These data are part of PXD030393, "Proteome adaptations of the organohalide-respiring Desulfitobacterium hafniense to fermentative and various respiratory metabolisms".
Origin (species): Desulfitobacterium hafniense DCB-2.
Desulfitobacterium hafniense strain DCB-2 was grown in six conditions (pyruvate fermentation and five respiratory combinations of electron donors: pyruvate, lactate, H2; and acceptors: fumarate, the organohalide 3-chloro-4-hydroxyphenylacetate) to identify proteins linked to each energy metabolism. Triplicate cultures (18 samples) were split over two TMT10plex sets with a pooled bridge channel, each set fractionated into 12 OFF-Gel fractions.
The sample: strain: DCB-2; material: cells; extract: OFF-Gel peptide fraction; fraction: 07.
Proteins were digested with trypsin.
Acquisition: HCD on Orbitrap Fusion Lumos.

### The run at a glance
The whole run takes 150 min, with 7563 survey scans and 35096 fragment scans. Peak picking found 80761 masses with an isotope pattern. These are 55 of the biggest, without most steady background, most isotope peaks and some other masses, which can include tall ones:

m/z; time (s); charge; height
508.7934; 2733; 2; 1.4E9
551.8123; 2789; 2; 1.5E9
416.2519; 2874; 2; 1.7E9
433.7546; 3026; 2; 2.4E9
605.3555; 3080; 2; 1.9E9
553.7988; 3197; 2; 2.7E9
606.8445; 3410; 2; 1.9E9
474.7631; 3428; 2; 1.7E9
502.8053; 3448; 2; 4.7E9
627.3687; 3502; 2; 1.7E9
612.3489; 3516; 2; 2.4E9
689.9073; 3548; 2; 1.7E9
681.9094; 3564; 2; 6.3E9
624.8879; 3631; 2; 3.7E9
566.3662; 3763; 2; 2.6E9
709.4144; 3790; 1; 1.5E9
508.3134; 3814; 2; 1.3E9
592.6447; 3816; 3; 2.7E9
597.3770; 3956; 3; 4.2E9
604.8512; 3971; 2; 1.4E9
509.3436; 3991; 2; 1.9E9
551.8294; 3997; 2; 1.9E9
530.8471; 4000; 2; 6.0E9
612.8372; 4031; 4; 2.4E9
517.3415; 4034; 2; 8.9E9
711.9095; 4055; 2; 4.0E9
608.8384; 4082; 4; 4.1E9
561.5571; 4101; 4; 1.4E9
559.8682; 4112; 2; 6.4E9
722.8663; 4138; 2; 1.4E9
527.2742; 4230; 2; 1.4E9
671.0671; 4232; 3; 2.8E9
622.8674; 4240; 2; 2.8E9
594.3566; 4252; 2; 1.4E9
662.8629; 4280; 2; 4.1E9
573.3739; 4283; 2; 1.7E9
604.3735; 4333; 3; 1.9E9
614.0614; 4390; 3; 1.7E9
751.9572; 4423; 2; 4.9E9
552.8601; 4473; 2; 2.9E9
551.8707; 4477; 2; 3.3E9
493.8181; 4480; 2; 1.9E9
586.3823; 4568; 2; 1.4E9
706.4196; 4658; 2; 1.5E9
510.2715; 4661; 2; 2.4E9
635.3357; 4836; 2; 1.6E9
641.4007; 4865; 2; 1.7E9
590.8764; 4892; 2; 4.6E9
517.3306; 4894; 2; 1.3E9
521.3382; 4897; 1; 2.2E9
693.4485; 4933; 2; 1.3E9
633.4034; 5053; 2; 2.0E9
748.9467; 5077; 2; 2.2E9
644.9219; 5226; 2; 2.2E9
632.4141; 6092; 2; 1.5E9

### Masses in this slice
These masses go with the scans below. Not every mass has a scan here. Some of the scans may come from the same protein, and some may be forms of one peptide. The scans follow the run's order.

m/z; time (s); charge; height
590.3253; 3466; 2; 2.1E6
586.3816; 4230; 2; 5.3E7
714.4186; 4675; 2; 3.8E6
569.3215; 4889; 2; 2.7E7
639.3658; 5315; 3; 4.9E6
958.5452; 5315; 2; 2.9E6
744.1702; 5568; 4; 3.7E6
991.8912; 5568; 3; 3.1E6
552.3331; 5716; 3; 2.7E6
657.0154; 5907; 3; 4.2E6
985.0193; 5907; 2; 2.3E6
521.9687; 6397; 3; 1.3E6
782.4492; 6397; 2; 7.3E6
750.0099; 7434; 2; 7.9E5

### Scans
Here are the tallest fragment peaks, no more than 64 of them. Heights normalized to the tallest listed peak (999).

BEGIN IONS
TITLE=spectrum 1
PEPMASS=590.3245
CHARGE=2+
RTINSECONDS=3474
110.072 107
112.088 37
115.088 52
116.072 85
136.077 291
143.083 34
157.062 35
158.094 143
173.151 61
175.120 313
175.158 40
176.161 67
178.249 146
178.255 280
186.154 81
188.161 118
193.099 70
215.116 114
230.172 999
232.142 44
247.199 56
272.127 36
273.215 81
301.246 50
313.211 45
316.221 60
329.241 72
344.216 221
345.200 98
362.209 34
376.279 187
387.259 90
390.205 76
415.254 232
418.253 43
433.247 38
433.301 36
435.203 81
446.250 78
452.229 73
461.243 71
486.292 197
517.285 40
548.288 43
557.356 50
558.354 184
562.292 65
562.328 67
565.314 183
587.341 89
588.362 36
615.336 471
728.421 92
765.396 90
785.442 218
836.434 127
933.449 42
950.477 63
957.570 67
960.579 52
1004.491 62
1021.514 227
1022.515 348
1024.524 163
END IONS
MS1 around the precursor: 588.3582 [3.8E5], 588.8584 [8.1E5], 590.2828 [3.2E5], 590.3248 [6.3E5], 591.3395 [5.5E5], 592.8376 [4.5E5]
Ranked matches: {"[+229.1629]-NAAEIGYGR": "99%"}
Protein: DinB-like domain-containing protein (Dhaf_2401, B8FTJ5)
What each peak is:
mz,ion
112.09,imm. R-17
136.08,imm. Y
158.09,y1-17
175.12,y1
215.12,y2-17
230.17,whole tag
232.14,y2
272.13,internal-AAE
316.22,a1
344.22,b1
387.26,a2
415.25,b2
435.20,y4-17
452.23,y4
486.29,b3
548.29,y5-17
565.31,y5
587.34,a4
615.34,b4
728.42,b5
765.40,y7
785.44,b6
836.43,y8

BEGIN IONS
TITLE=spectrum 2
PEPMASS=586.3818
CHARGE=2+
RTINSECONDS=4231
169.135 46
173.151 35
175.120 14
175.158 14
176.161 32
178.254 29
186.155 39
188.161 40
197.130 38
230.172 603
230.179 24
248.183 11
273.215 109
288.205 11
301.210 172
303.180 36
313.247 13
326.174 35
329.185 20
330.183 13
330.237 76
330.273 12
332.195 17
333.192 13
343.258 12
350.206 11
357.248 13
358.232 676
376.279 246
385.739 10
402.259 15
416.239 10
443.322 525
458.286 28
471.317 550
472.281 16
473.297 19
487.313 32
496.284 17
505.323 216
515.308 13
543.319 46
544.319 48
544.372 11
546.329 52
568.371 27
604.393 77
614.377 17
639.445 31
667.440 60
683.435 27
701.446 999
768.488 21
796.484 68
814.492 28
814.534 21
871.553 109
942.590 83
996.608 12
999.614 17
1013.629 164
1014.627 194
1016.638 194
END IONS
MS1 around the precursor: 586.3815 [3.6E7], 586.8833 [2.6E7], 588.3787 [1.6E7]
Ranked matches: {"[+229.1629]-AGIPVEK[+229.1629]": "99%"}
Protein: Nitrate reductase gamma subunit (Dhaf_0256, B8G0Q5)
What each peak is:
mz,ion
169.14,internal-PV-28
197.13,internal-PV
230.17,whole tag
273.22,a1
301.21,b1
326.17,internal-PVE
330.24,a2
358.23,b2
376.28,y1
443.32,a3
471.32,b3
487.31,y2-18
505.32,y2
568.37,b4
604.39,y3
639.45,a5
667.44,b5
683.44,y4-18
701.45,y4
768.49,a6
796.48,b6
814.53,y5
871.55,y6

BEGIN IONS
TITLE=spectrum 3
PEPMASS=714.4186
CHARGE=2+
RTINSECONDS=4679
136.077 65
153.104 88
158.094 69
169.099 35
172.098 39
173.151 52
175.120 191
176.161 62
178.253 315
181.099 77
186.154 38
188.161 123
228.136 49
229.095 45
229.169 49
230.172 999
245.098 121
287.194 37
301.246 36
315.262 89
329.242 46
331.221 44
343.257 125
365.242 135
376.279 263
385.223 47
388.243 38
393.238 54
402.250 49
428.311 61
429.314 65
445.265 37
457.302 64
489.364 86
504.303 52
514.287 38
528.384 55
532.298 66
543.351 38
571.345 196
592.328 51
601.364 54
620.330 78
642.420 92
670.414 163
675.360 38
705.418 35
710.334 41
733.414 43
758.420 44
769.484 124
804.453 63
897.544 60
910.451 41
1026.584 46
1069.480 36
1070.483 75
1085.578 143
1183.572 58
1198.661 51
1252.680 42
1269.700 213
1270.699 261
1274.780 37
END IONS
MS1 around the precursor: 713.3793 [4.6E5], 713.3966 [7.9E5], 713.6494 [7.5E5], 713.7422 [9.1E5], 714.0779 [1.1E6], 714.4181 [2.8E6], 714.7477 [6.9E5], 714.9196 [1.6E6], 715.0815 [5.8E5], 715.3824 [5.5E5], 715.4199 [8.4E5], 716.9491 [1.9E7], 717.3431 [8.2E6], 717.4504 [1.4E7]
Ranked matches: {"[+229.1629]-LNNVVQENLR": "99%"}
Protein: ABC transporter related (Dhaf_2245, B8FSR5)
What each peak is:
mz,ion
158.09,y1-17
175.12,y1
230.17,whole tag
315.26,a1
343.26,b1
385.22,y3-17
402.25,y3
457.30,b2
543.35,a3
571.35,b3
642.42,a4
670.41,b4
705.42,p-18(2+)
758.42,y6
769.48,b5
897.54,b6
1026.58,b7
1085.58,y9

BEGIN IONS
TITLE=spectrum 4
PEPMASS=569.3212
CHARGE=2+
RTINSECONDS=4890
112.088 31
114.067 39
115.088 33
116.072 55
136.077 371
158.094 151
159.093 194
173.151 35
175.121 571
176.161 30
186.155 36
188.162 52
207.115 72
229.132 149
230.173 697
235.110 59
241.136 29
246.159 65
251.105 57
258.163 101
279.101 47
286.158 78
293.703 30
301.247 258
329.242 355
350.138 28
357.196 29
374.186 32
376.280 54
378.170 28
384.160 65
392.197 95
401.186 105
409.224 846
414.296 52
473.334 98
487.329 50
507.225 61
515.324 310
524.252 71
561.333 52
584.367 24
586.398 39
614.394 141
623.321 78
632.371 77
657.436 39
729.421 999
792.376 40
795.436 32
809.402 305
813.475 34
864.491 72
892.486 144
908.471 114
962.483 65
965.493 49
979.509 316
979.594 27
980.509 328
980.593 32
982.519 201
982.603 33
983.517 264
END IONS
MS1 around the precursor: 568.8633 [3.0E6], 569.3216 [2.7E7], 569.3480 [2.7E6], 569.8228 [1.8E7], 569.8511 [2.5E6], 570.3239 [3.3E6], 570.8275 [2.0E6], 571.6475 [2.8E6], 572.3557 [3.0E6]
Ranked matches: {"[+229.1629]-VWVDYAR": "99%"}
Protein: LL-diaminopimelate aminotransferase (dapL, Q18T09)
What each peak is:
mz,ion
112.09,imm. R-17
136.08,imm. Y
158.09,y1-17
159.09,imm. W
175.12,y1
207.12,internal-YA-28
229.13,y2-17
230.17,whole tag
235.11,internal-YA
246.16,y2
251.11,internal-DY-28
258.16,internal-WV-28
279.10,internal-DY
286.16,internal-WV
301.25,a1
329.24,b1
350.14,internal-DYA
378.17,internal-VDY
392.20,y3-17
401.19,internal-WVD
409.22,y3
487.33,a2
507.23,y4-17
515.32,b2
524.25,y4
586.40,a3
614.39,b3
623.32,y5
729.42,b4
792.38,y6-17
809.40,y6
864.49,a5
892.49,b5

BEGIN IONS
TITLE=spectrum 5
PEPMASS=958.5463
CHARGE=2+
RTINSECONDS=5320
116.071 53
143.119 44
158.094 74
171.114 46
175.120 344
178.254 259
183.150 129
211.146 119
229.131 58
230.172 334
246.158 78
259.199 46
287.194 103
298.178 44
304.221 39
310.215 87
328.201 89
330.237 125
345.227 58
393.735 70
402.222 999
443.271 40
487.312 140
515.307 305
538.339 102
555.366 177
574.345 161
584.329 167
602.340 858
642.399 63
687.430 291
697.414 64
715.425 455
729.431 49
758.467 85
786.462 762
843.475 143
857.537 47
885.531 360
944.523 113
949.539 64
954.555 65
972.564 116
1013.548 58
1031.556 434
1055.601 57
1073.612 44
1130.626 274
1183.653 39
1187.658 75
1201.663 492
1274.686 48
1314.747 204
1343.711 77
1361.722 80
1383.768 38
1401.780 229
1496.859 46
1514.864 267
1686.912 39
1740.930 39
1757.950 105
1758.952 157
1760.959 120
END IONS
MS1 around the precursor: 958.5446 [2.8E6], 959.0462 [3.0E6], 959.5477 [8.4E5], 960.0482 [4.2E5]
Ranked matches: {"[+229.1629]-GDLSIAVSTGGSSPIVAR": "99%"}
Protein: precorrin-2 dehydrogenase (Dhaf_3356, B8G2M4)
What each peak is:
mz,ion
143.12,internal-AV-28
158.09,y1-17
171.11,internal-AV
175.12,y1
183.15,internal-PI-28
211.15,internal-PI
229.13,y2-17
230.17,whole tag
246.16,y2
259.20,a1
287.19,b1
298.18,internal-SPI
310.22,internal-PIV
328.20,y3-17
345.23,y3
402.22,b2
487.31,a3
515.31,b3
538.34,y5-17
555.37,y5
574.35,a4
584.33,b4-18
602.34,b4
642.40,y6
687.43,a5
697.41,b5-18
715.43,b5
729.43,y7
758.47,a6
786.46,b6
843.48,y9
857.54,a7
885.53,b7
944.52,y10
949.54,p-18(2+)
954.56,b8-18
972.56,b8
1013.55,y11-18
1031.56,y11
1055.60,b9-18
1073.61,b9
1130.63,b10
1183.65,y13-18
1187.66,b11
1201.66,y13
1274.69,b12
1314.75,y14
1343.71,b13-18
1361.72,b13
1383.77,y15-18
1401.78,y15
1496.86,y16-18
1514.86,y16

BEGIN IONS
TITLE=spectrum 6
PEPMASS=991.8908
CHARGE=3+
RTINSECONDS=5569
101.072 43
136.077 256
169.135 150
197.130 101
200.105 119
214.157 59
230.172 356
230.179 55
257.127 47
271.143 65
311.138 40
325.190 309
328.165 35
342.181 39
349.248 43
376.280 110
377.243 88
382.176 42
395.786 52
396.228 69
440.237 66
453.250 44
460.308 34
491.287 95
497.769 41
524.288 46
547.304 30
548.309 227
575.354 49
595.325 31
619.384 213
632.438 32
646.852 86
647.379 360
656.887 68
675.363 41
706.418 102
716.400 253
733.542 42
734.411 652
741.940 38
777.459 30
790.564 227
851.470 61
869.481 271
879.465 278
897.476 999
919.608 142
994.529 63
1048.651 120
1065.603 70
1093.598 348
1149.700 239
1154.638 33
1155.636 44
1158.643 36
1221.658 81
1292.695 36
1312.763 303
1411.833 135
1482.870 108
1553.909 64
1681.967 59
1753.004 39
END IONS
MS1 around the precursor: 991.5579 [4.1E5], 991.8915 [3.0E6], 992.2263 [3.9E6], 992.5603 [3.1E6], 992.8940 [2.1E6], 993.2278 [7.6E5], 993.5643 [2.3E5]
Ranked matches: {"[+229.1629]-FNGVSYPVQAGAAAVYTEEGK[+229.1629]K[+229.1629]": "99%"}
Protein: LL-diaminopimelate aminotransferase (dapL, Q18T09)
What each peak is:
mz,ion
101.07,imm. Q
136.08,imm. Y
169.14,internal-PV-28
197.13,internal-PV
200.11,internal-QA
230.17,whole tag
257.13,internal-QAG
271.14,internal-NGV
325.19,internal-PVQ
328.17,internal-QAGA
349.25,a1
376.28,y1
377.24,b1
395.79,y3(2+)
396.23,internal-PVQA
453.25,internal-PVQAG
460.31,y4(2+)
491.29,b2
524.29,internal-PVQAGA
548.31,b3
575.35,y6(2+)
619.38,a4
647.38,b4
656.89,y7(2+)
706.42,y8(2+)
716.40,b5-18
733.54,y2
734.41,b5
741.94,y9(2+)
777.46,y10(2+)
790.56,y3
869.48,a6
879.47,b6-18
897.48,b6
919.61,y4
994.53,b7
1048.65,y5
1065.60,a8
1093.60,b8
1149.70,y6
1155.64,y18-17(2+)
1221.66,b9
1292.70,b10
1312.76,y7
1411.83,y8
1482.87,y9
1553.91,y10
1681.97,y12
1753.00,y13

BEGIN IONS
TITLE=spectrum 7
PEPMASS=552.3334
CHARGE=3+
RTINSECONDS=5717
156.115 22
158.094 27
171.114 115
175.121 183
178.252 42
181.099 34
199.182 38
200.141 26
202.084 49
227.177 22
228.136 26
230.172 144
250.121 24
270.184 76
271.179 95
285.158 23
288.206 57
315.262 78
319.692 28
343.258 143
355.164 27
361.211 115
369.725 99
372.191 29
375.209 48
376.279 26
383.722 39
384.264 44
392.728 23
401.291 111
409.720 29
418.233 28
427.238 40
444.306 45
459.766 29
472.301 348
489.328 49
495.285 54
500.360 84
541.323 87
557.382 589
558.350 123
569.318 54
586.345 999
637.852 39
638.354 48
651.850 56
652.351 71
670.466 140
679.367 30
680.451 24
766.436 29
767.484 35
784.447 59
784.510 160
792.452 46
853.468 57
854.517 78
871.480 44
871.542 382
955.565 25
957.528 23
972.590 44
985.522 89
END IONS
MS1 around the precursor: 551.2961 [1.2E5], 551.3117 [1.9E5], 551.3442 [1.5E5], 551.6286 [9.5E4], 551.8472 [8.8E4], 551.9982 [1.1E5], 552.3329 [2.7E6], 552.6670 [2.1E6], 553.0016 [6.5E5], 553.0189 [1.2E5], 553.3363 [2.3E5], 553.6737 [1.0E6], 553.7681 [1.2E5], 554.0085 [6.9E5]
Ranked matches: {"[+229.1629]-IENPTSNLGVIIR": "99%"}
Protein: Nitrate reductase gamma subunit (Dhaf_0256, B8G0Q5)
What each peak is:
mz,ion
158.09,y1-17
171.11,internal-LG
175.12,y1
199.18,internal-II-28
200.14,internal-NL-28
202.08,internal-SN
227.18,internal-II
228.14,internal-NL
230.17,whole tag
270.18,internal-LGV
271.18,y2-17
285.16,internal-NLG
288.21,y2
315.26,a1
343.26,b1
372.19,internal-SNLG
384.26,y3-17
401.29,y3
444.31,a2
472.30,b2
500.36,y4
557.38,y5
558.35,a3
569.32,b3-17
586.35,b3
670.47,y6
766.44,b5-18
767.48,y7-17
784.45,b5
784.51,y7
853.47,b6-18
854.52,y8-17
871.48,b6
871.54,y8
955.57,y9-17
957.53,a7
972.59,y9
985.52,b7

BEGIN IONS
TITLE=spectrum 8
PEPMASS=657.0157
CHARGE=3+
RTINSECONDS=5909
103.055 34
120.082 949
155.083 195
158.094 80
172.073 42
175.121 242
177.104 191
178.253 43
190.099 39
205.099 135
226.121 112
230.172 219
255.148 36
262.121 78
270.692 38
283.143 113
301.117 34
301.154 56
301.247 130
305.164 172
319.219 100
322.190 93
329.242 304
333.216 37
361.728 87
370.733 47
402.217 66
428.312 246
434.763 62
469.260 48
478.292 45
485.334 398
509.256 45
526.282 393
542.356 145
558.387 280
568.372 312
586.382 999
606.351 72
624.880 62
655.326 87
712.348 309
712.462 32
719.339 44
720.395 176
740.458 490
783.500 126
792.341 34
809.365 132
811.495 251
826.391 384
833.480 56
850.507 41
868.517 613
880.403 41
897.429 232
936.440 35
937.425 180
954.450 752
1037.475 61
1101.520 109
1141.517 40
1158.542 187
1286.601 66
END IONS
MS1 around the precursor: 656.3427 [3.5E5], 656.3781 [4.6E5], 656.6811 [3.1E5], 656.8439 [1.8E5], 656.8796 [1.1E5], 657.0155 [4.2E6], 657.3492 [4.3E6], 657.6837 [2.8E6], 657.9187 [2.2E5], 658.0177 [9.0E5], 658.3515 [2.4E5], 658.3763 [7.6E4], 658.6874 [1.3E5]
Ranked matches: {"[+229.1629]-VVGTPGAGFGANGEGFFR": "99%"}
Protein: LL-diaminopimelate aminotransferase (dapL, Q18T09)
What each peak is:
mz,ion
120.08,imm. F
155.08,internal-PG
158.09,y1-17
172.07,internal-NG
175.12,y1
177.10,internal-GF-28
205.10,internal-GF
226.12,internal-PGA
230.17,whole tag
262.12,internal-GFG
283.14,internal-PGAG
301.12,internal-NGE
301.25,a1
305.16,y2-17
322.19,y2
329.24,b1
428.31,b2
469.26,y3
485.33,b3
509.26,y4-17
526.28,y4
558.39,a4
568.37,b4-18
586.38,b4
655.33,y5
712.35,y6
712.46,a6
740.46,b6
783.50,a7
809.37,y7-17
811.50,b7
826.39,y7
850.51,b8-18
868.52,b8
880.40,y8-17
897.43,y8
936.44,y9-18
937.43,y9-17
954.45,y9
1101.52,y10
1141.52,y11-17
1158.54,y11
1286.60,y13

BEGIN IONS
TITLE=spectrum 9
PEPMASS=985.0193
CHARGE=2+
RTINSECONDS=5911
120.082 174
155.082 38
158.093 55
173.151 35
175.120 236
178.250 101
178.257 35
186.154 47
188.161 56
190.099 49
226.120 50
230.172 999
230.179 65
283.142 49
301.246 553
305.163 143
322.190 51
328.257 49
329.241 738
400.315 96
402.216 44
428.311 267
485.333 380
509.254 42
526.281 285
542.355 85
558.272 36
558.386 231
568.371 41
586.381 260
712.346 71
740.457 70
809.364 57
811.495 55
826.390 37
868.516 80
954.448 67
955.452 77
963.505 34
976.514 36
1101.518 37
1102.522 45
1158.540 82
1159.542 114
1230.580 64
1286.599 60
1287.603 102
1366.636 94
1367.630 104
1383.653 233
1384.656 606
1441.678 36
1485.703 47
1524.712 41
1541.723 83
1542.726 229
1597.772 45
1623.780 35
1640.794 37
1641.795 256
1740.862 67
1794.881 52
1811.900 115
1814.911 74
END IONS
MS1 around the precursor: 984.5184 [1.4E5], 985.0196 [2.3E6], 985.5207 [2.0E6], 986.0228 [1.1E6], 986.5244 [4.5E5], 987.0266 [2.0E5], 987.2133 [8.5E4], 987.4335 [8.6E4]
The same neutral mass as scan 8, in a different charge state and at about the same time. Recurring here: scan 8's y2, y4, y6, y7, y9, y10, y11 and y13.
Ranked matches: {"[+229.1629]-VVGTPGAGFGANGEGFFR": "99%"}
Protein: LL-diaminopimelate aminotransferase (dapL, Q18T09)
What each peak is:
mz,ion
120.08,imm. F
155.08,internal-PG
158.09,y1-17
175.12,y1
226.12,internal-PGA
230.17,whole tag
283.14,internal-PGAG
301.25,a1
305.16,y2-17
322.19,y2
329.24,b1
400.32,a2
428.31,b2
485.33,b3
509.25,y4-17
526.28,y4
558.39,a4
568.37,b4-18
586.38,b4
712.35,y6
740.46,b6
809.36,y7-17
811.50,b7
826.39,y7
868.52,b8
954.45,y9
955.45,y9 13C
1101.52,y10
1102.52,y10 13C
1158.54,y11
1159.54,y11 13C
1286.60,y13
1366.64,y14-17
1367.63,y14-17 13C
1383.65,y14
1541.72,y16
1623.78,y17-17
1640.79,y17

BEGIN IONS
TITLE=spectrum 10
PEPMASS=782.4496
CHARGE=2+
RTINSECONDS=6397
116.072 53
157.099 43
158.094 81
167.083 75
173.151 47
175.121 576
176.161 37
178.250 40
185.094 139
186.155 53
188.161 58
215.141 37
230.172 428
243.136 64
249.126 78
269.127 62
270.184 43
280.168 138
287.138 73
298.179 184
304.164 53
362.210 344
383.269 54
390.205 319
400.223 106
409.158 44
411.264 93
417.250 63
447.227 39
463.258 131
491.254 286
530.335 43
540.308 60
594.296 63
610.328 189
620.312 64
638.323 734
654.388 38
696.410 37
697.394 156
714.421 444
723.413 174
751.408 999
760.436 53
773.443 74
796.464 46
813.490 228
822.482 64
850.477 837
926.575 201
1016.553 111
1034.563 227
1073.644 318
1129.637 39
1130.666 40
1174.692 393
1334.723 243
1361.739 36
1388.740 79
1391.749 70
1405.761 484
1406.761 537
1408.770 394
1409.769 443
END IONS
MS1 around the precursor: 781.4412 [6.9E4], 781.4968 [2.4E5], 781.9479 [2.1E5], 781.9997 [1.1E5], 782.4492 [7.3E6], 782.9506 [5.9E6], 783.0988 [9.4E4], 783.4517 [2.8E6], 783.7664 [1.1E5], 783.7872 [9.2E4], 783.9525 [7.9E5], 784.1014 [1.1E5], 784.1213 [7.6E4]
Ranked matches: {"[+229.1629]-C[+57.0215]TFIVPSILER": "99%"}
Protein: precorrin-2 dehydrogenase (Dhaf_3356, B8G2M4)
What each peak is:
mz,ion
157.10,internal-PS-28
158.09,y1-17
167.08,internal-PS-18
175.12,y1
185.09,internal-PS
215.14,internal-LE-28
230.17,whole tag
243.14,internal-LE
249.13,internal-TF
280.17,internal-PSI-18
287.14,y2-17
298.18,internal-PSI
304.16,y2
362.21,a1
390.21,b1
400.22,y3-17
411.26,internal-PSIL
417.25,y3
463.26,a2
491.25,b2
530.34,y4
540.31,internal-PSILE
610.33,a3
620.31,b3-18
638.32,b3
696.41,y6-18
697.39,y6-17
714.42,y6
723.41,a4
751.41,b4
773.44,p-18(2+)
796.46,y7-17
813.49,y7
822.48,a5
850.48,b5
926.58,y8
1016.55,b7-18
1034.56,b7
1073.64,y9
1129.64,b8-18
1174.69,y10

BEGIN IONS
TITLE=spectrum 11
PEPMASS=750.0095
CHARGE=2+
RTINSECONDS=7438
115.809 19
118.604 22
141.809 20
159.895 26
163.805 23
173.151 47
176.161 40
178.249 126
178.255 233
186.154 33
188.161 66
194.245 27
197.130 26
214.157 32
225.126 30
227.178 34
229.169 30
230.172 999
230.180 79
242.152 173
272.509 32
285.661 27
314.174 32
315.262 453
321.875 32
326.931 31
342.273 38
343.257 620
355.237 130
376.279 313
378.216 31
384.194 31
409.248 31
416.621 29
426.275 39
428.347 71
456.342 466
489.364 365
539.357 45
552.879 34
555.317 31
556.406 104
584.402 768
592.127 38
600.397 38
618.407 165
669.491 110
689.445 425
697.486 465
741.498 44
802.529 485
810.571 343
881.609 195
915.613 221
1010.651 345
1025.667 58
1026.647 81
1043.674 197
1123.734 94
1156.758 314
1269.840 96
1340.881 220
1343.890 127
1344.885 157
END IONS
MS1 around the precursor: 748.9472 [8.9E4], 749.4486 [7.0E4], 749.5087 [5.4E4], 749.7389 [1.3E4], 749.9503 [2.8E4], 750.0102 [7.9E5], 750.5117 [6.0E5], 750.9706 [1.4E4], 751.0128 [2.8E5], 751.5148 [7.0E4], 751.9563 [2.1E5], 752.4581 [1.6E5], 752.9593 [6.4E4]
Ranked matches: {"[+229.1629]-IIQIIAELK[+229.1629]": "99%"}
Protein: Hemerythrin-like metal-binding protein (Dhaf_0183, B8FZG8)
What each peak is:
mz,ion
214.16,internal-IQ-28
227.18,internal-II
230.17,whole tag
242.15,internal-IQ
314.17,internal-IAE
315.26,a1
343.26,b1
355.24,internal-IQI
376.28,y1
426.28,internal-QIIA
428.35,a2
456.34,b2
489.36,y2
556.41,a3
584.40,b3
600.40,y3-18
618.41,y3
669.49,a4
689.45,y4
697.49,b4
741.50,p-17(2+)
802.53,y5
810.57,b5
881.61,b6
915.61,y6
1010.65,b7
1025.67,y7-18
1026.65,y7-17
1043.67,y7
1123.73,b8
1156.76,y8

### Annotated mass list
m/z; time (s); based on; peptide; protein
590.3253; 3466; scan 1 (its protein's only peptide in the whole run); [+229.1629]-NAAEIGYGR; DinB-like domain-containing protein (B8FTJ5) (rests on one peptide)
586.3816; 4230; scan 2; [+229.1629]-AGIPVEK[+229.1629]; Nitrate reductase gamma subunit (B8G0Q5)
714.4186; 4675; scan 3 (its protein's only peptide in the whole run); [+229.1629]-LNNVVQENLR; ABC transporter related (B8FSR5) (rests on one peptide)
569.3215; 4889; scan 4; [+229.1629]-VWVDYAR; dapL
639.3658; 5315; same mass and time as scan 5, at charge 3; [+229.1629]-GDLSIAVSTGGSSPIVAR; precorrin-2 dehydrogenase (B8G2M4)
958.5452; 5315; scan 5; [+229.1629]-GDLSIAVSTGGSSPIVAR; precorrin-2 dehydrogenase (B8G2M4)
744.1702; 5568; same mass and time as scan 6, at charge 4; [+229.1629]-FNGVSYPVQAGAAAVYTEEGK[+229.1629]K[+229.1629]; dapL
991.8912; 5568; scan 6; [+229.1629]-FNGVSYPVQAGAAAVYTEEGK[+229.1629]K[+229.1629]; dapL
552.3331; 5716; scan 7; [+229.1629]-IENPTSNLGVIIR; Nitrate reductase gamma subunit (B8G0Q5)
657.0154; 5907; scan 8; [+229.1629]-VVGTPGAGFGANGEGFFR; dapL
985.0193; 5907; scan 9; [+229.1629]-VVGTPGAGFGANGEGFFR; dapL
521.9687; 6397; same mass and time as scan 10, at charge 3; [+229.1629]-C[+57.0215]TFIVPSILER; precorrin-2 dehydrogenase (B8G2M4)
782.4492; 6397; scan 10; [+229.1629]-C[+57.0215]TFIVPSILER; precorrin-2 dehydrogenase (B8G2M4)
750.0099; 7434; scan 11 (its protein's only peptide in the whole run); [+229.1629]-IIQIIAELK[+229.1629]; Hemerythrin-like metal-binding protein (B8FZG8) (rests on one peptide)

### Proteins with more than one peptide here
- Scans 2 and 7: 2 peptides of Nitrate reductase gamma subunit (Dhaf_0256, B8G0Q5). These scans cover residues 80-92 and 326-332 of its 333 residues.
- Scans 4, 6, 8 and 9: 3 peptides of LL-diaminopimelate aminotransferase (dapL, Q18T09). These scans cover residues 201-207, 292-313 and 372-389 of its 411 residues.
- Scans 5 and 10: 2 peptides of precorrin-2 dehydrogenase (Dhaf_3356, B8G2M4). These scans cover residues 110-138 of its 212 residues.